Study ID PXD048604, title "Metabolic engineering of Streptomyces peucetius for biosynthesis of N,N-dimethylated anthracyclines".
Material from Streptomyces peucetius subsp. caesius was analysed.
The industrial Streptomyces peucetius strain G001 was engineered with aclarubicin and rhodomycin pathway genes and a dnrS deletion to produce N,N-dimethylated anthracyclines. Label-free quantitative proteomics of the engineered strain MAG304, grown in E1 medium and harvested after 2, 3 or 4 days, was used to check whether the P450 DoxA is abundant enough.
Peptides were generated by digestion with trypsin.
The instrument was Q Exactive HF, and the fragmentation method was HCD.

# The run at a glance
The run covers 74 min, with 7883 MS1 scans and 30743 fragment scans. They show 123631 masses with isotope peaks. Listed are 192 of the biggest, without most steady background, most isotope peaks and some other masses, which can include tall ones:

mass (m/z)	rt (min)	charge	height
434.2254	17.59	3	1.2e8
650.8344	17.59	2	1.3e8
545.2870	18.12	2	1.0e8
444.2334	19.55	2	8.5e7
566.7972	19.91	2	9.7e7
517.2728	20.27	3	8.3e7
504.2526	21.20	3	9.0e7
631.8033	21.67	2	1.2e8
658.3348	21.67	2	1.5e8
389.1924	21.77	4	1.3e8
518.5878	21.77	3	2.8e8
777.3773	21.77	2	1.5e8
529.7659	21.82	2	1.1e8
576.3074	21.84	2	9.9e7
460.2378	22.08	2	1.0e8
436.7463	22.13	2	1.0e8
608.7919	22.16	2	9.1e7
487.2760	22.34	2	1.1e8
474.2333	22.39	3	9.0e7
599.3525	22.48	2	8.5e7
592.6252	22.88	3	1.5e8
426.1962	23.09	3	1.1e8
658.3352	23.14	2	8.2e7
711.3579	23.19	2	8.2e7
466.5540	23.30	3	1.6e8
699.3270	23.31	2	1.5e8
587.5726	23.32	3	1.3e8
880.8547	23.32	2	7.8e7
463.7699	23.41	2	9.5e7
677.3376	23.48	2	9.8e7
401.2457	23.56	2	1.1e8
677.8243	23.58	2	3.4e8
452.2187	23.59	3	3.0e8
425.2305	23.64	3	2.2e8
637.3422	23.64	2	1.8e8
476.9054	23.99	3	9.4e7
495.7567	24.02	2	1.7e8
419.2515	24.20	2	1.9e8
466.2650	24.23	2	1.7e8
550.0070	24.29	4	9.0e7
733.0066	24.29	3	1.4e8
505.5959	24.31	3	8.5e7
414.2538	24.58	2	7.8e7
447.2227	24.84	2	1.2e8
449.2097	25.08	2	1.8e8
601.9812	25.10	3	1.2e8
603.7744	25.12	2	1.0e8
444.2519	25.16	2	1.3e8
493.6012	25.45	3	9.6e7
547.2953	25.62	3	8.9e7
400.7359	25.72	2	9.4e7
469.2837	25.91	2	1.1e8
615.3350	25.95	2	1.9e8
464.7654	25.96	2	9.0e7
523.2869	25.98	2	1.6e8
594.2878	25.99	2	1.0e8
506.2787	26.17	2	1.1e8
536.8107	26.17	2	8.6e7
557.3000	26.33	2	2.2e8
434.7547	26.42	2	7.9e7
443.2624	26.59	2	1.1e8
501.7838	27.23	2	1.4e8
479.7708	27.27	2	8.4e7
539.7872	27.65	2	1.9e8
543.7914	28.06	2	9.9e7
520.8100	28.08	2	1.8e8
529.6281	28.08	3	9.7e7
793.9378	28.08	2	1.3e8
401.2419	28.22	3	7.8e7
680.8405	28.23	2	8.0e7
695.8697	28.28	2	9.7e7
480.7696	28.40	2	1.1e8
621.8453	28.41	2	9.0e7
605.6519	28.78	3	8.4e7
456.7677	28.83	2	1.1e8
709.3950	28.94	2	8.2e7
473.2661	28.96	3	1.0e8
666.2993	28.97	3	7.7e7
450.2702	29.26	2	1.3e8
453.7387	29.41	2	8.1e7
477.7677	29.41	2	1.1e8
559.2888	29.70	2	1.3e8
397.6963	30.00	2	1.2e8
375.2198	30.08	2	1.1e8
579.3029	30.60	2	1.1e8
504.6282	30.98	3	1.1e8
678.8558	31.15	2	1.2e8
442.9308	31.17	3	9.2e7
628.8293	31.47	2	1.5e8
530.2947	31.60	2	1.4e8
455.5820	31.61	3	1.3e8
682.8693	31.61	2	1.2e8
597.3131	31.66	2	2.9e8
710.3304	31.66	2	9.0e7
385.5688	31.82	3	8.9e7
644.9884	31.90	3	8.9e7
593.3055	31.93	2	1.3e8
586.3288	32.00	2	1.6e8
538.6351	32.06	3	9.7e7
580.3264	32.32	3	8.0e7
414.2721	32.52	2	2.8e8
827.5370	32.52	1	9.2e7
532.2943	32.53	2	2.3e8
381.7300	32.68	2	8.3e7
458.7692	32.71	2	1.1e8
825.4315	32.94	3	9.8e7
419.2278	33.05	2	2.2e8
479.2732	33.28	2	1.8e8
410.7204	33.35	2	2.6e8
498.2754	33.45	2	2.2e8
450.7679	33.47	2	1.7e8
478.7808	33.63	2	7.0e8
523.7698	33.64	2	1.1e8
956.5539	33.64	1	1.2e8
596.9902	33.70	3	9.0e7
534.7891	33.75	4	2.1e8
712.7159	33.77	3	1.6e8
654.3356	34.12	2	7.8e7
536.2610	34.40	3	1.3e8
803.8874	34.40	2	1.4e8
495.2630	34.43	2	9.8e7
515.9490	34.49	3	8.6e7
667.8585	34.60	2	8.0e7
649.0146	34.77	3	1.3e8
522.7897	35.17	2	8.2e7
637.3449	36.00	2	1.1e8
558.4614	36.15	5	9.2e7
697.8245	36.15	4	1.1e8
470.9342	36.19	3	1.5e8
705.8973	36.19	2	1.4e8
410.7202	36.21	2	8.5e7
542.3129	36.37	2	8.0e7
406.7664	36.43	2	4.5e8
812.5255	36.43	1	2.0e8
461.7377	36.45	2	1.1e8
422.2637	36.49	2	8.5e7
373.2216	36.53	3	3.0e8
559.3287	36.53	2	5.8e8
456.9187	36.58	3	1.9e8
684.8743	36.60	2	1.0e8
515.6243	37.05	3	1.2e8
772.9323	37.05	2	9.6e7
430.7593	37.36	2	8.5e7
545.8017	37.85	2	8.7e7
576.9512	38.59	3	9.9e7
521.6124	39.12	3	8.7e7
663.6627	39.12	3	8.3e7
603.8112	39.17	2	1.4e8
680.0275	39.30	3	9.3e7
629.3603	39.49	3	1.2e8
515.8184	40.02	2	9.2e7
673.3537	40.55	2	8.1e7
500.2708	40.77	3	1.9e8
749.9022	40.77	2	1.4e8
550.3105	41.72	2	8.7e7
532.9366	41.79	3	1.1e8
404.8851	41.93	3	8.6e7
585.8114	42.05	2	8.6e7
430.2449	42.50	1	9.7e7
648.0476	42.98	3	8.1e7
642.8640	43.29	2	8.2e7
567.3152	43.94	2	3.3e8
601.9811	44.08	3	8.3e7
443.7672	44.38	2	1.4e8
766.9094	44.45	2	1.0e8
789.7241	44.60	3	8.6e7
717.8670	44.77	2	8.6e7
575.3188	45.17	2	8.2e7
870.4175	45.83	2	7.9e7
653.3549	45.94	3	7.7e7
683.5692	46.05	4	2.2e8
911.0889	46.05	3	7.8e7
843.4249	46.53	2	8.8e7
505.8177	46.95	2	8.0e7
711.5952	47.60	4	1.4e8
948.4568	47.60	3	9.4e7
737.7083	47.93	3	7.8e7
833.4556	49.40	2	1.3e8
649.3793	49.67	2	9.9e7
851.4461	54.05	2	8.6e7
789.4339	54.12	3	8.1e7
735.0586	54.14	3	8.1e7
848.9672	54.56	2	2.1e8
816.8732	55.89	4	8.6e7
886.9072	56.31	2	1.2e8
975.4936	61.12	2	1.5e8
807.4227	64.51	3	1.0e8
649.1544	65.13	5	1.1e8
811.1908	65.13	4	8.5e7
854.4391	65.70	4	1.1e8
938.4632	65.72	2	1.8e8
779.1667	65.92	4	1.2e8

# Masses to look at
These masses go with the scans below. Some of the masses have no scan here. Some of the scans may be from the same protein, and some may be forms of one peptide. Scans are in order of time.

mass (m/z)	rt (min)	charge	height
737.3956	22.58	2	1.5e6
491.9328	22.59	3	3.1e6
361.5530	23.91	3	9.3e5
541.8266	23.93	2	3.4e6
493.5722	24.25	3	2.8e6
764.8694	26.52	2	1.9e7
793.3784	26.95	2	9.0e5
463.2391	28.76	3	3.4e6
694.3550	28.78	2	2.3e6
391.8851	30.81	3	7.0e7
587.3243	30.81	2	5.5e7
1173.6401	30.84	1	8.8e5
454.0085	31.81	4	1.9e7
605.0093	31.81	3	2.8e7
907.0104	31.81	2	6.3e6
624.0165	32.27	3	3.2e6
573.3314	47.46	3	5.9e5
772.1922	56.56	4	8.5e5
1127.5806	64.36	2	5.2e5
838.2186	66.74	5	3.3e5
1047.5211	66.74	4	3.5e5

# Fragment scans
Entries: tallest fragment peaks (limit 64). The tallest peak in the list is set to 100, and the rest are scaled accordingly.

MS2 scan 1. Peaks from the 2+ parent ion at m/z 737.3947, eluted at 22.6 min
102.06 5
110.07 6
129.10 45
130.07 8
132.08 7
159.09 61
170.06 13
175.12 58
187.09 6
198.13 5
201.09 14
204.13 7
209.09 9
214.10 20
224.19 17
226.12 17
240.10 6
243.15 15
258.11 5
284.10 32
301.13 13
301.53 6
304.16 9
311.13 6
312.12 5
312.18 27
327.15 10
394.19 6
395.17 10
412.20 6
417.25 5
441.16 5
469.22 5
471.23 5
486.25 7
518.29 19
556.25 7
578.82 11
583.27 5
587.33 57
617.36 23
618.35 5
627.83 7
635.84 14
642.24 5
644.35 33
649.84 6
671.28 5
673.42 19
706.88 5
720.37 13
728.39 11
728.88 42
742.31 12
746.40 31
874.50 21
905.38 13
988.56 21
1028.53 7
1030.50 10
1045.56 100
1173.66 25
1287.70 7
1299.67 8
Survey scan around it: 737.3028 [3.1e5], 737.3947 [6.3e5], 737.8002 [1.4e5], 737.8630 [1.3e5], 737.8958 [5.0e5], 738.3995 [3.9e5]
Peak annotations: y1 +R (175.12); y2 +E (304.16); y3 +L (417.25); y4 +T (518.29); y5 +V (617.36); y6 +E (746.40); y7 +K (874.50); y9 +GN (1045.56); y10 +K (1173.66); y10^2+ (587.33); y11 +N (1287.70); y11^2+ (644.35); b2 +WN (301.13); b4 +KG (486.25); b6 +NK (728.39); b11 (1299.67); y9-17 (1028.53); y10-17^2+ (578.82); y11-17^2+ (635.84); b2-17 (284.10); b3-17 (412.20); b4-17 (469.22); precursor-17^2+ (728.88); int. NK (243.15); immonium E (102.06); immonium W (159.09)
Proposed sequence: WNKGNKEVTLER - 99%
Source protein: ABC transporter substrate-binding protein (OGH68_25845, A0ABY6IC16)

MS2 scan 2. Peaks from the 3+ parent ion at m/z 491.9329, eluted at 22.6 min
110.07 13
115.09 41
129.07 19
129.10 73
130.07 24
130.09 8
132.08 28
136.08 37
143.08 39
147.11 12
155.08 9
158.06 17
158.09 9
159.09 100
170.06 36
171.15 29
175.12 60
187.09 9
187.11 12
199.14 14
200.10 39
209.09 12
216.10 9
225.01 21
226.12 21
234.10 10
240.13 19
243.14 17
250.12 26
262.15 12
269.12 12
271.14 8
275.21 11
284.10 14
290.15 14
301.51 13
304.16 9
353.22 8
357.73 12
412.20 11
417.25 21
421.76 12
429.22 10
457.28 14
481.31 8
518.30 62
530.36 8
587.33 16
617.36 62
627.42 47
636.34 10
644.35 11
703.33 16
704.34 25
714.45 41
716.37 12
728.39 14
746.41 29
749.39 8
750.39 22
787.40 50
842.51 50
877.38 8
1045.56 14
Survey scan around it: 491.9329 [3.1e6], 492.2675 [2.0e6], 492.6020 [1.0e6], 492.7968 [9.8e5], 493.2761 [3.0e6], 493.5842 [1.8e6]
Same neutral mass as scan 1, at another charge and at about the same time. Shared peaks include scan 1's y2, y3, y4, y5, y6, y9, y10^2+ and y11^2+.
Peak annotations: y1 +R (175.12); y2 +E (304.16); y3 +L (417.25); y4 +T (518.30); y5 +V (617.36); y6 +E (746.41); y9 +GNK (1045.56); y10^2+ +K (587.33); y11^2+ +N (644.35); b6 (728.39); b7^2+ +E (429.22); y1-17 (158.09); b2-17 (284.10); b3-17 (412.20); immonium W (159.09)
Proposed sequence: WNKGNKEVTLER - 99%
Source protein: ABC transporter substrate-binding protein (OGH68_25845, A0ABY6IC16)

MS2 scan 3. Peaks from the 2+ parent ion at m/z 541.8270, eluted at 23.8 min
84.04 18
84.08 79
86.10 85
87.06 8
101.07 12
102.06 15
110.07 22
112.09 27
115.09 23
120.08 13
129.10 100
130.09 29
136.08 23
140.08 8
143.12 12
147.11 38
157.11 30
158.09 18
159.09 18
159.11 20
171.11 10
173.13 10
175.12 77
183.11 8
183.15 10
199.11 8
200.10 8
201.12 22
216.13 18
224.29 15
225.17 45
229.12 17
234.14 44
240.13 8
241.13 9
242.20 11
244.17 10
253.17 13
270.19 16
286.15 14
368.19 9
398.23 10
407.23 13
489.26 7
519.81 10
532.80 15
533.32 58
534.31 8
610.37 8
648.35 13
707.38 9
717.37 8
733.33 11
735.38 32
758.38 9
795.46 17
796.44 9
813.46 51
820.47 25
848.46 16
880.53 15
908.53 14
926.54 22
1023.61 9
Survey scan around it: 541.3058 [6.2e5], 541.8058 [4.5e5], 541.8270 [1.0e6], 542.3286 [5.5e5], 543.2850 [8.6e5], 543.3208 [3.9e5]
Peak annotations: y1 +R (175.12); y8 (813.46); y8^2+ (407.23); y9 +L (926.54); b2 +RL (270.19); b6 (610.37); b8^2+ +QG (398.23); b9 +I (908.53); y1-18 (157.11); y1-17 (158.09); b2-17 (253.17); a2 (242.20); a9 (880.53); precursor-17^2+ (533.32); immonium Q-17 (84.04); immonium L/I (86.10); immonium Q (101.07); immonium R-17 (112.09)
Proposed sequence: RLPATAQGIR - 99%
Source protein: GTP cyclohydrolase 1 type 2 homolog (OGH68_10125, A0ABY6I497)

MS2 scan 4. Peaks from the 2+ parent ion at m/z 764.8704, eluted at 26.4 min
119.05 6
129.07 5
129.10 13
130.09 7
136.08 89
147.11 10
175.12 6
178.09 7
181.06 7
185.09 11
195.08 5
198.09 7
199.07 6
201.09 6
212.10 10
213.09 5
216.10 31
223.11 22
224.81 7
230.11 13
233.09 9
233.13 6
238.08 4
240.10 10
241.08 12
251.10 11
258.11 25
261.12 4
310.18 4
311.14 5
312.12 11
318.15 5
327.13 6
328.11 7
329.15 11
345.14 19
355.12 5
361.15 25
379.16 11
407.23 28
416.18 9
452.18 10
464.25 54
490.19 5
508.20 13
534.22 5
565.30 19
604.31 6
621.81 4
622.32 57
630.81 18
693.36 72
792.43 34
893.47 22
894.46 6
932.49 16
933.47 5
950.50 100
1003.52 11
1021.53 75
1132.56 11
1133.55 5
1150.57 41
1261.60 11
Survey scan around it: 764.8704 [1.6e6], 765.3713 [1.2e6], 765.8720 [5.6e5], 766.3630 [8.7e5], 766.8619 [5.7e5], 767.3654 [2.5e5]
Peak annotations: y1 +K (147.11); y2 +Y (310.18); y3 +P (407.23); y4 +G (464.25); y5 +T (565.30); y6 +G (622.32); y7 +A (693.36); y8 +V (792.43); y9 +T (893.47); y10 +G (950.50); y11 +A (1021.53); y12 +E (1150.57); b2 +YS (251.10); b3 +Q (379.16); b4 +E (508.20); y1-18 (129.10); y1-17 (130.09); y6-18 (604.31); y10-18 (932.49); y10-17 (933.47); y11-18 (1003.52); y12-18 (1132.56); y12-17 (1133.55); y13-17 (1261.60); y13-18^2+ (630.81); b2-18 (233.09); b3-18 (361.15); b4-18 (490.19); a2 (223.11); int. AG (129.07); int. SQ-18 (198.09); int. EA (201.09); int. AGT-18 (212.10); int. SQ (216.10); int. AGT (230.11); int. PY-28 (233.13); int. QE-18 (240.10); int. QE (258.11); int. PY (261.12); int. QEA-18 (311.14); int. GPY (318.15); int. SQE-18 (327.13); int. QEA (329.15); int. SQE (345.14); int. SQEA (416.18); immonium Y (136.08)
Proposed sequence: YSQEAGTVAGTGPYK - 99%
Source protein: ABC transporter substrate-binding protein (OGH68_25845, A0ABY6IC16)

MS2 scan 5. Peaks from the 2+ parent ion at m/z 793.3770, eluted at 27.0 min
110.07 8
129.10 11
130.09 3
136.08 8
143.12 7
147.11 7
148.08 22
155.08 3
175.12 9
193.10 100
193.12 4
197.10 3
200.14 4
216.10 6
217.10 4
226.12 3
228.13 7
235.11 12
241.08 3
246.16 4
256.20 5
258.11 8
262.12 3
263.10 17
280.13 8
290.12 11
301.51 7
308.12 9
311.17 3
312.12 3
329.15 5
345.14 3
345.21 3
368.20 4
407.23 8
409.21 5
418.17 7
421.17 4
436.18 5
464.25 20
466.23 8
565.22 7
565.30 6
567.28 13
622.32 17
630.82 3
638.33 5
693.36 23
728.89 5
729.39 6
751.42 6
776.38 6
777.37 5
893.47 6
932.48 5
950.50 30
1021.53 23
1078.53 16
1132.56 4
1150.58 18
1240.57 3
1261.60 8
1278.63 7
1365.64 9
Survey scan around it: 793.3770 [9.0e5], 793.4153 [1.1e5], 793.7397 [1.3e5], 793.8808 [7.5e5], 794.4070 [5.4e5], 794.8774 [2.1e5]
Relative to scan 4, this peptide measures about 57.01 Da heavier. Shared peaks include scan 4's y4, y5, y6, y7, y9, y10, y11 and y12. Shifted by that mass: scan 4's b2 to 308.12, b3 to 436.18, b4 to 565.22.
Peak annotations: y1 +K (147.11); y3 +PY (407.23); y4 +G (464.25); y5 +T (565.30); y6 +G (622.32); y7 +A (693.36); y9 +TV (893.47); y10 +G (950.50); y11 +A (1021.53); y12 +E (1150.58); y13 +Q (1278.63); b2 +[+57.0215]-YS (308.12); b3 +Q (436.18); b4 +E (565.22); y1-18 (129.10); y1-17 (130.09); y10-18 (932.48); y12-18 (1132.56); y12-17^2+ (567.28); y13-17 (1261.60); y13-18^2+ (630.82); b2-18 (290.12); b3-18 (418.17); a1 (193.10); a2 (280.13); int. GP (155.08); int. SQ (216.10); int. VAG (228.13); int. QE (258.11); int. QEA (329.15); immonium Y (136.08)
Proposed sequence: [+57.0215]-YSQEAGTVAGTGPYK - 70%
Source protein: ABC transporter substrate-binding protein (OGH68_25845, A0ABY6IC16), if the peptide is right

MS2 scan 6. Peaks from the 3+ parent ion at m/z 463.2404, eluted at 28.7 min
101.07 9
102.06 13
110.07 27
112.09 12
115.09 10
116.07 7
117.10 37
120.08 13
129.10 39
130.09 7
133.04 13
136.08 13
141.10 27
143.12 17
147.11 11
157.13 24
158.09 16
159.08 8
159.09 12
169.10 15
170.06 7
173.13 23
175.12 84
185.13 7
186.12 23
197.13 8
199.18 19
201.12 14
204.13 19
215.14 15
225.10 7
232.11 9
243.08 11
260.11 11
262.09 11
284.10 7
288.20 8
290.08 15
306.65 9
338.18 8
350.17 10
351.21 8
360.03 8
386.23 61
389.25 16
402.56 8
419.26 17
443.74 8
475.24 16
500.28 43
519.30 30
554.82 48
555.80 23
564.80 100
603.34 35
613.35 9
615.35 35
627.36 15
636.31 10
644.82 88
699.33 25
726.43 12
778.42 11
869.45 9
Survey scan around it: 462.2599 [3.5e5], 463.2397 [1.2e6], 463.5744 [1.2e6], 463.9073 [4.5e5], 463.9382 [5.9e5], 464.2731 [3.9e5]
Peak annotations: y1 +R (175.12); y2 +L (288.20); y3 +T (389.25); y5 +PE (615.35); y6^2+ +R (386.23); y7^2+ +D (443.74); y8^2+ +L (500.28); y9^2+ +E (564.80); y10^2+ +C[+57.0215] (644.82); b2 +VC[+57.0215] (260.11); y1-17 (158.09); y3-18^2+ (186.12); y7-17 (869.45); y9-18^2+ (555.80); y10-17^2+ (636.31); a2 (232.11); int. TL-18 (197.13); int. TL (215.14); int. C[+57.0215]E-28 (262.09); int. C[+57.0215]E (290.08); immonium E (102.06); immonium R-17 (112.09); immonium C(cam) (133.04)
Proposed sequence: VC[+57.0215]ELDRPETLR - 99%
Source protein: GTP cyclohydrolase 1 type 2 homolog (OGH68_10125, A0ABY6I497)

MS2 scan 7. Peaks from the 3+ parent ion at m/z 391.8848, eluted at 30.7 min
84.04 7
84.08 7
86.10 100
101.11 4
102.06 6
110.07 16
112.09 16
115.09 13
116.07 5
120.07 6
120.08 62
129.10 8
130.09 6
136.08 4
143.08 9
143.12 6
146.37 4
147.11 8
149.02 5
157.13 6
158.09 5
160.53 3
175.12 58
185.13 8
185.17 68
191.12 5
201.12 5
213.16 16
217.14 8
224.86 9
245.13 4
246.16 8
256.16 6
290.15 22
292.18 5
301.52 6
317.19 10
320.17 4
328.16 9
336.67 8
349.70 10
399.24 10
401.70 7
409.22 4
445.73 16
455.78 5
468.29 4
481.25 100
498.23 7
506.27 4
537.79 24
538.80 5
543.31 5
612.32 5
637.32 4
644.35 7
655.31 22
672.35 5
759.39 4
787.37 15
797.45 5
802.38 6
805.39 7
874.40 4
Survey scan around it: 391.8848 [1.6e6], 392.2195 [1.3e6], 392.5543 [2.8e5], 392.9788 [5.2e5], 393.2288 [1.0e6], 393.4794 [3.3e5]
Peak annotations: y1 +R (175.12); y2 +D (290.15); y5 +PRE (672.35); y5^2+ (336.67); y7^2+ +AF (445.73); y8^2+ +A (481.25); y9^2+ +I (537.79); b2 +VI (213.16); y1-17 (158.09); y5-17 (655.31); y5-17^2+ (328.16); y6-17 (802.38); y6-17^2+ (401.70); a2 (185.17); int. AA-28 (115.09); int. AA (143.08); int. IA-28 (157.13); int. IA (185.13); int. FP (245.13); int. IAA (256.16); int. PRED (498.23); immonium E-18 (84.04); immonium L/I (86.10); immonium E (102.06); immonium R-17 (112.09); immonium F (120.08)
Proposed sequence: VIAAFPREDR - 99%

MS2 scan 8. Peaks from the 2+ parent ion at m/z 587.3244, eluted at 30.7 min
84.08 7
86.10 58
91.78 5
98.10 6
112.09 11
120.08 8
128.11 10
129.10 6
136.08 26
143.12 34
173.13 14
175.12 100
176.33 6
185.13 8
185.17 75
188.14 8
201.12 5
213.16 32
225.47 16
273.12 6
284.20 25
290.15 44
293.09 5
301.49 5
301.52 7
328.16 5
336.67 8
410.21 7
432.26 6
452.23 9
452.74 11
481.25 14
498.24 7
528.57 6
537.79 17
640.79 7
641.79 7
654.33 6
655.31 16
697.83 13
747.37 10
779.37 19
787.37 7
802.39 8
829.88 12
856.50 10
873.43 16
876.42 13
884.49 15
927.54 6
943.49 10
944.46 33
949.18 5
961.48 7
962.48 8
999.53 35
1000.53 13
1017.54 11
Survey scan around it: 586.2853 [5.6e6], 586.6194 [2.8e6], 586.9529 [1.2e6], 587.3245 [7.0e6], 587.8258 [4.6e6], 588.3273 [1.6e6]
Same neutral mass as scan 7, at another charge and at about the same time. Recurring here: that scan's b2, y1, y2, y5^2+, y8^2+ and y9^2+.
Peak annotations: y1 +R (175.12); y2 +D (290.15); y5^2+ +PRE (336.67); y6^2+ +F (410.21); y8 +AA (961.48); y8^2+ (481.25); y9^2+ +I (537.79); b2 +VI (213.16); b3 +A (284.20); b8 (884.49); b9 +D (999.53); y2-17 (273.12); y5-18 (654.33); y5-17 (655.31); y5-17^2+ (328.16); y6-17 (802.39); y7-17 (873.43); y8-18 (943.49); y8-17 (944.46); a2 (185.17); a8 (856.50); int. IA (185.13); immonium L/I (86.10); immonium R-17 (112.09); immonium F (120.08); y8 iso1 (962.48)
Proposed sequence: VIAAFPREDR - 99%

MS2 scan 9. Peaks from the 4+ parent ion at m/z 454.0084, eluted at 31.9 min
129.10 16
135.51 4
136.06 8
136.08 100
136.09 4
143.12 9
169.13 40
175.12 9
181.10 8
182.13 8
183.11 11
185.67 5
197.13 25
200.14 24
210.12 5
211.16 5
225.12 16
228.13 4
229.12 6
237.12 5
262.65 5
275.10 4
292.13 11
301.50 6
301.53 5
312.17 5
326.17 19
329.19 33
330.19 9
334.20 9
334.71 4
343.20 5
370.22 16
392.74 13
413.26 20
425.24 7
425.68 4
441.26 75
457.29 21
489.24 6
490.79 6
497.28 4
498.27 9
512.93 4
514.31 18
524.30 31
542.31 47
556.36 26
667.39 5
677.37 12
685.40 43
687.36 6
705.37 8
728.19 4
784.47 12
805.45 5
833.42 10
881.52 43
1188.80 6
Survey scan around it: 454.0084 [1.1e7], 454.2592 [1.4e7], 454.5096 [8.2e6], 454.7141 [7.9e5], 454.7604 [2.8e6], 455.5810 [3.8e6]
Peak annotations: y1 +R (175.12); y3 +PG (329.19); y4 +K (457.29); y5 +V (556.36); y6 +E (685.40); y6^2+ (343.20); y7 +V (784.47); y7^2+ (392.74); y8 +P (881.52); y9^2+ +V (490.79); b4 (370.22); b5 +A (441.26); b6 +T (542.31); b7 +Y (705.37); b8 +Q (833.42); y3-17 (312.17); y6-18 (667.39); y6-18^2+ (334.20); b6-18 (524.30); b6-18^2+ (262.65); b7-18 (687.36); a5 (413.26); a6 (514.31); a7 (677.37); int. VP-28 (169.13); int. VP (197.13); int. QV-28 (200.14); int. QV (228.13); int. VE (229.12); int. YQ (292.13); int. PVE (326.17); immonium Y (136.08)
Proposed sequence: RVGGATYQVPVEVKPGR - 99%

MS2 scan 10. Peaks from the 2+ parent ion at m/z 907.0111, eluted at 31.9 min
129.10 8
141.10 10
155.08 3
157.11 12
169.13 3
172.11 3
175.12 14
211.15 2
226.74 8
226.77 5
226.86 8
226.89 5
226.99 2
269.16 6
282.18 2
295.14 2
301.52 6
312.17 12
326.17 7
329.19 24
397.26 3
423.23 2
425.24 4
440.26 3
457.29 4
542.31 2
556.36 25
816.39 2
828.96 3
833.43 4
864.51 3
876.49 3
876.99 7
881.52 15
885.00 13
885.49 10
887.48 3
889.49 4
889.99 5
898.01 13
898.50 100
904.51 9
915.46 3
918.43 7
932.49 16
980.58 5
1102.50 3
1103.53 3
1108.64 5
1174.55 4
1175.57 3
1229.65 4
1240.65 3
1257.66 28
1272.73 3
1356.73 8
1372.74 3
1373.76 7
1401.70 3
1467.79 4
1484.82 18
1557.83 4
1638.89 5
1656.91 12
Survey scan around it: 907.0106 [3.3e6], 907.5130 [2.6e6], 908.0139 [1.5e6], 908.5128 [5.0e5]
The same neutral mass as scan 9, in a different charge state and at about the same time. Shared peaks include that scan's b6, b8, y1, y3, y4, y5 and y8.
Peak annotations: y1 +R (175.12); y3 +PG (329.19); y4 +K (457.29); y5 +V (556.36); y8 +PVE (881.52); y9 +V (980.58); y10 +Q (1108.64); y15 (1557.83); y16 +V (1656.91); y16^2+ (828.96); b6 (542.31); b8 +YQ (833.43); b9 +V (932.49); b12 +PVE (1257.66); b13 +V (1356.73); b14 +K (1484.82); b16 +PG (1638.89); y1-18 (157.11); y3-17 (312.17); y4-17 (440.26); b8-17 (816.39); b9-17 (915.46); b12-17 (1240.65); b14-17 (1467.79); a9 (904.51); precursor-18^2+ (898.01); precursor-17^2+ (898.50); int. PG (155.08); int. PVE (326.17); int. VPVE (425.24)
Proposed sequence: RVGGATYQVPVEVKPGR - 99%

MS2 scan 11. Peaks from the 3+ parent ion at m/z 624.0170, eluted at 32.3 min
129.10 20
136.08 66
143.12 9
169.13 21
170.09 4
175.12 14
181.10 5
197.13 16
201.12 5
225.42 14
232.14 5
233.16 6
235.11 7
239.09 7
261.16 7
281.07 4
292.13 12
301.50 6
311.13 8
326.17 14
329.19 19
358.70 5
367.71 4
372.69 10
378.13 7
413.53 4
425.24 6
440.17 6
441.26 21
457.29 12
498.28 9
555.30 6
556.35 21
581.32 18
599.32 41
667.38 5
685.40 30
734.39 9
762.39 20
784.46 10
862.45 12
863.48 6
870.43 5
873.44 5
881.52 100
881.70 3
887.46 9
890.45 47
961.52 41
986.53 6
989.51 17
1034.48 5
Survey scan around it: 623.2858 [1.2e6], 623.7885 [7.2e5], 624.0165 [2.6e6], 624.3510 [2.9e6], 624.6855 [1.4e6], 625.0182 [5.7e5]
Relative to scan 10, this peptide measures about 57.02 Da heavier. Recurring here: that scan's y1, y3, y4, y5 and y8. Moved by the same mass: that scan's b6 to 599.32, b8 to 890.45, b9 to 989.51.
Peak annotations: y1 +R (175.12); y2 +G (232.14); y3 +P (329.19); y4 +K (457.29); y5 +V (556.35); y6 +E (685.40); y7 +V (784.46); y8 +P (881.52); y8^2+ (441.26); b5 (498.28); b6 +T (599.32); b7 +Y (762.39); b8 +Q (890.45); b9 +V (989.51); y6-18 (667.38); b6-18 (581.32); b7-18^2+ (372.69); a7 (734.39); a8 (862.45); a9 (961.52); int. VP-28 (169.13); int. VP (197.13); int. YQ (292.13); int. PVE (326.17); int. VPVE (425.24); immonium Y (136.08)
Proposed sequence: [+57.0215]-RVGGATYQVPVEVKPGR - 70%

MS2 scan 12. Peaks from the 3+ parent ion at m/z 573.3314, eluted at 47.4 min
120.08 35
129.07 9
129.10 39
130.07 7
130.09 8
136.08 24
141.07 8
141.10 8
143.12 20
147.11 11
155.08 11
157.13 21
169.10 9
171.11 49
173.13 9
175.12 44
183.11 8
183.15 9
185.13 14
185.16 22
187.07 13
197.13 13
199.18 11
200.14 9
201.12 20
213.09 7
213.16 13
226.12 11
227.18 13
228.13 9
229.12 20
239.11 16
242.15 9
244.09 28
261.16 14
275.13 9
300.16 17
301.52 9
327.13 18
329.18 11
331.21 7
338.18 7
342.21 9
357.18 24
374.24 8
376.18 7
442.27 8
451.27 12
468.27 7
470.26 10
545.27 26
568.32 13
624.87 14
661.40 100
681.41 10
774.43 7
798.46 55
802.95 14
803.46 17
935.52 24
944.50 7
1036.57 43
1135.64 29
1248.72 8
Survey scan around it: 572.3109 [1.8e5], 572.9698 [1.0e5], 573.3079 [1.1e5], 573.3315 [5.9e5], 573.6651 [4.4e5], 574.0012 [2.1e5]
Peak annotations: y1 +R (175.12); y3 +YL (451.27); y5 +PL (661.40); y5^2+ (331.21); y6 +H (798.46); y7 +H (935.52); y7^2+ (468.27); y8 +T (1036.57); y9 +V (1135.64); y9^2+ (568.32); y10 +L (1248.72); y10^2+ (624.87); y11^2+ +L (681.41); y13^2+ +AD (774.43); y14^2+ +G (802.95); b2 +LG (171.11); b3 +A (242.15); b4 +D (357.18); b5 +L (470.26); a2 (143.12); a4 (329.18); a5 (442.27); int. GA (129.07); int. VT-28 (173.13); int. VT-18 (183.11); int. LV-28 (185.16); int. AD (187.07); int. LL-28 (199.18); int. VT (201.12); int. LV (213.16); int. LL (227.18); int. DL (229.12); int. TH (239.11); int. GAD (244.09); int. HH (275.13); int. ADL (300.16); int. VTH (338.18); int. DLL (342.21); int. THH (376.18); immonium Y (136.08)
Proposed sequence: LGADLLVTHHPLYLR - 99%
Source protein: GTP cyclohydrolase 1 type 2 homolog (OGH68_10125, A0ABY6I497)

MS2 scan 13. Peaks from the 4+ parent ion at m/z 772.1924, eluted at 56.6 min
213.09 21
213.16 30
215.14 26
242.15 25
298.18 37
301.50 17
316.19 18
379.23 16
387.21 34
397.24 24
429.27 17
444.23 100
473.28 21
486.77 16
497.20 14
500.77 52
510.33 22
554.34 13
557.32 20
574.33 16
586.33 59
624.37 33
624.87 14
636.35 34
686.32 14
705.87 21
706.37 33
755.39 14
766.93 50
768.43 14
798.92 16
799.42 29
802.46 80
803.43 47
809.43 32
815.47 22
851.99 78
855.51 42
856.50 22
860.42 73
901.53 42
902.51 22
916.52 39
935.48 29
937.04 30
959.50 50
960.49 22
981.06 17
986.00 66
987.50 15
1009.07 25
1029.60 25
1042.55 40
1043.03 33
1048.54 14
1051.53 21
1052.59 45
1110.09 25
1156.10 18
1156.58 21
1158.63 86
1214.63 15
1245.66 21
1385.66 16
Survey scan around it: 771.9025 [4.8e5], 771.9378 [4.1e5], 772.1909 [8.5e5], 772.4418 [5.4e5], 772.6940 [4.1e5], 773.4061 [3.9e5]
Peak annotations: y10^2+ (624.37); y13^2+ +GID (766.93); y14^2+ +A (802.46); y15^2+ +V (851.99); y16^2+ +V (901.53); y17^2+ +A (937.04); y19^2+ +GS (1009.07); y20^2+ +S (1052.59); y21^2+ +D (1110.09); y22^2+ +P (1158.63); b2 +VL (213.16); b4-18 (397.24); b5-18 (510.33); int. AGI (242.15); int. LTT-18 (298.18); int. LTT (316.19); int. LTTL (429.27)
Proposed sequence: VLTTLLQPDSGSAVVAGIDVLKHPNEVRR selected as M+1 - 90%
Source protein: ATP-binding cassette domain-containing protein (OGH68_23205, A0ABY6IB39)

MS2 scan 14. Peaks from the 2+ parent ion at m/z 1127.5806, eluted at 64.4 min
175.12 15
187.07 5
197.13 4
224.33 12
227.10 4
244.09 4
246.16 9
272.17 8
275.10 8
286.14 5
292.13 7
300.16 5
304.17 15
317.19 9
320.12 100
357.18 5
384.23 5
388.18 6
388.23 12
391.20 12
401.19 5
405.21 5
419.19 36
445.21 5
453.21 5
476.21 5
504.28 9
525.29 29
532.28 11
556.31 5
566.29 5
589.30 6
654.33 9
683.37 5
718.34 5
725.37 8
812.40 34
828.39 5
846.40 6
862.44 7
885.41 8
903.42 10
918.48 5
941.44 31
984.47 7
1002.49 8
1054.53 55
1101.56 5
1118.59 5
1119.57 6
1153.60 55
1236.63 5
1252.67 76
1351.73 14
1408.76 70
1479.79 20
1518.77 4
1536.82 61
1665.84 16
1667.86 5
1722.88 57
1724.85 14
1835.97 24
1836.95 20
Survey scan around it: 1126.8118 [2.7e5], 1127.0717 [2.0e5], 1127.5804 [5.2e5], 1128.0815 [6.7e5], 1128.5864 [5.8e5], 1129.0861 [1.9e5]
Peak annotations: y1 +R (175.12); y2 +A (246.16); y3 +A (317.19); y4 +A (388.23); y5 +H (525.29); y6 +E (654.33); y7 +A (725.37); y8 +S (812.40); y9 +E (941.44); y10 +L (1054.53); y11 +V (1153.60); y12 +V (1252.67); y13 +V (1351.73); y14 +G (1408.76); y15 +A (1479.79); y16 +G (1536.82); y18 +GE (1722.88); y19 +L (1835.97); y19^2+ (918.48); b3 +DGF (320.12); b4 +V (419.19); b5 +L (532.28); b6 +G (589.30); b7 +E (718.34); b9 +GA (846.40); b10 +G (903.42); b11 +V (1002.49); b12 +V (1101.56); b4-18 (401.19); b9-18 (828.39); b10-18 (885.41); a3 (292.13); a4 (391.20); a5 (504.28); int. GE (187.07); int. GEG (244.09); int. LGE (300.16); int. GFV (304.17); int. LGEG (357.18)
Proposed sequence: DGFVLGEGAGVVVLESAEHAAAR - 99%

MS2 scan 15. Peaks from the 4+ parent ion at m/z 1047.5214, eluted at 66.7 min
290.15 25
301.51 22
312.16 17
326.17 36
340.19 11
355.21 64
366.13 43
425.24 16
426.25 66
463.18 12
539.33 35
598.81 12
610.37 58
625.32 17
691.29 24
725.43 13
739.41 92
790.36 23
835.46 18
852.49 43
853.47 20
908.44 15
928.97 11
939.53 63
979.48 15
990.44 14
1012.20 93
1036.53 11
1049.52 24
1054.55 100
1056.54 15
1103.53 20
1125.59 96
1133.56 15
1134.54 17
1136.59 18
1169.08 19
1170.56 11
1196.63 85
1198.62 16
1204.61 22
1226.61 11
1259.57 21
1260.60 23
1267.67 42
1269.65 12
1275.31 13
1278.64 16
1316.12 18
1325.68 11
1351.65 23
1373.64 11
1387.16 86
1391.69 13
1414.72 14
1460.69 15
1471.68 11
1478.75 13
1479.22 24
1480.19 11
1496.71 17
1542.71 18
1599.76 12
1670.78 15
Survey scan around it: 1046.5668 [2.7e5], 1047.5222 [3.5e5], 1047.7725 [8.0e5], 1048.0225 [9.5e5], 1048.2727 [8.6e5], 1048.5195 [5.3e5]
Peak annotations: y3 +HAK (355.21); y4 +A (426.25); y5 +L (539.33); y6 +A (610.37); y7 +E (739.41); y8 +L (852.49); y9 +S (939.53); y10 +D (1054.55); y11 +A (1125.59); y12 +A (1196.63); y12^2+ (598.81); y13 +A (1267.67); y14 +F (1414.72); y17^2+ +LAA (835.46); y22^2+ (1136.59); y28^2+ (1478.75); b3 +SYD (366.13); b4 +P (463.18); b6 +VE (691.29); b7 +V (790.36); b9 +EA (990.44); b10 +L (1103.53); b22^2+ (1259.57); b23^2+ +L (1316.12); b24^2+ +A (1351.65); b25^2+ +A (1387.16); b26^2+ +F (1460.69); y10-18 (1036.53); int. AAF (290.15); int. DPV (312.16); int. PVE (326.17); int. PVEV (425.24); int. PVEVEA (625.32)
Proposed sequence: SYDPVEVEALKPEEIESMRDEALAAFAAADSLEALAHAK - 99%

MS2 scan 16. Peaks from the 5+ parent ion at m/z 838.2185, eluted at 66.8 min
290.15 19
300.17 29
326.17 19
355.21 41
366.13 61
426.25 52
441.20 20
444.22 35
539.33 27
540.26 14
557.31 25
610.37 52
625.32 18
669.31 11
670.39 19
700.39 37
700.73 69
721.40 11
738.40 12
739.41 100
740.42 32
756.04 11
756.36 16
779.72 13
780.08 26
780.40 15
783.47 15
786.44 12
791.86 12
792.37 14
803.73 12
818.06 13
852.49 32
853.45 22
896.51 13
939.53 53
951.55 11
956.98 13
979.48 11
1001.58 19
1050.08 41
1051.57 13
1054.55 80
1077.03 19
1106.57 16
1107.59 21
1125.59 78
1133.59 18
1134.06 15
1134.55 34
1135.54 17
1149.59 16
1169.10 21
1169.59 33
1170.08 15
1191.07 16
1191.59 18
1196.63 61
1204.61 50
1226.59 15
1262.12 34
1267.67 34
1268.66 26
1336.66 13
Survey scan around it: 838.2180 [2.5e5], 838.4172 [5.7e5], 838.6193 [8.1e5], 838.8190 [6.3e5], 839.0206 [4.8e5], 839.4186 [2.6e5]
The same neutral mass as scan 15, at another charge and at about the same time. Recurring here: that scan's y6, y7, y8, y9, y10, y11, y12 and y13.
Peak annotations: y3 +HAK (355.21); y4 +A (426.25); y5 +L (539.33); y6 +A (610.37); y7 +E (739.41); y8 +L (852.49); y9 +S (939.53); y10 +D (1054.55); y11 +A (1125.59); y12 +A (1196.63); y13 +A (1267.67); y17^3+ (557.31); b3 +SYD (366.13); y7-18 (721.40); int. AAF (290.15); int. PVE (326.17); int. DPVE (441.20); int. PVEVEA (625.32)
Proposed sequence: SYDPVEVEALKPEEIESMRDEALAAFAAADSLEALAHAK - 90%

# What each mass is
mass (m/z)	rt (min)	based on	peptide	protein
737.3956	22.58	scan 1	WNKGNKEVTLER	ABC transporter substrate-binding protein (A0ABY6IC16)
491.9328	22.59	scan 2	WNKGNKEVTLER	ABC transporter substrate-binding protein (A0ABY6IC16)
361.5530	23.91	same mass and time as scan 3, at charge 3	RLPATAQGIR	GTP cyclohydrolase 1 type 2 homolog (A0ABY6I497)
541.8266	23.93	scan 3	RLPATAQGIR	GTP cyclohydrolase 1 type 2 homolog (A0ABY6I497)
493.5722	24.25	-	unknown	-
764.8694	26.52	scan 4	YSQEAGTVAGTGPYK	ABC transporter substrate-binding protein (A0ABY6IC16)
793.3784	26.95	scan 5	[+57.0215]-YSQEAGTVAGTGPYK (uncertain)	ABC transporter substrate-binding protein (A0ABY6IC16), if the peptide is right
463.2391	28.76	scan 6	VC[+57.0215]ELDRPETLR	GTP cyclohydrolase 1 type 2 homolog (A0ABY6I497)
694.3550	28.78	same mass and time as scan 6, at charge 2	VC[+57.0215]ELDRPETLR	GTP cyclohydrolase 1 type 2 homolog (A0ABY6I497)
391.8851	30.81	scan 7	VIAAFPREDR	-
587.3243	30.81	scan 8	VIAAFPREDR	-
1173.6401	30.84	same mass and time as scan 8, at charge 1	VIAAFPREDR	-
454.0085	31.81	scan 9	RVGGATYQVPVEVKPGR	-
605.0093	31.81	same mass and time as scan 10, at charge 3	RVGGATYQVPVEVKPGR	-
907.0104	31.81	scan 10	RVGGATYQVPVEVKPGR	-
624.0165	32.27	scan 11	[+57.0215]-RVGGATYQVPVEVKPGR (uncertain)	-
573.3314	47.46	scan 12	LGADLLVTHHPLYLR	GTP cyclohydrolase 1 type 2 homolog (A0ABY6I497)
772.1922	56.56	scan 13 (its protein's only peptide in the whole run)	VLTTLLQPDSGSAVVAGIDVLKHPNEVRR selected as M+1	ATP-binding cassette domain-containing protein (A0ABY6IB39) (rests on one peptide)
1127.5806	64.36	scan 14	DGFVLGEGAGVVVLESAEHAAAR	-
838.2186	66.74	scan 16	SYDPVEVEALKPEEIESMRDEALAAFAAADSLEALAHAK	-
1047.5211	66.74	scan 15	SYDPVEVEALKPEEIESMRDEALAAFAAADSLEALAHAK	-

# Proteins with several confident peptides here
- Scans 1, 2 and 4: 2 peptides of ABC transporter substrate-binding protein (OGH68_25845, A0ABY6IC16). These scans cover residues 223-237 and 241-252 of its 555 residues. Scan 5 may belong here too.
- Scans 3, 6 and 12: 3 peptides of GTP cyclohydrolase 1 type 2 homolog (OGH68_10125, A0ABY6I497). These scans cover residues 57-71, 142-152 and 161-170 of its 280 residues.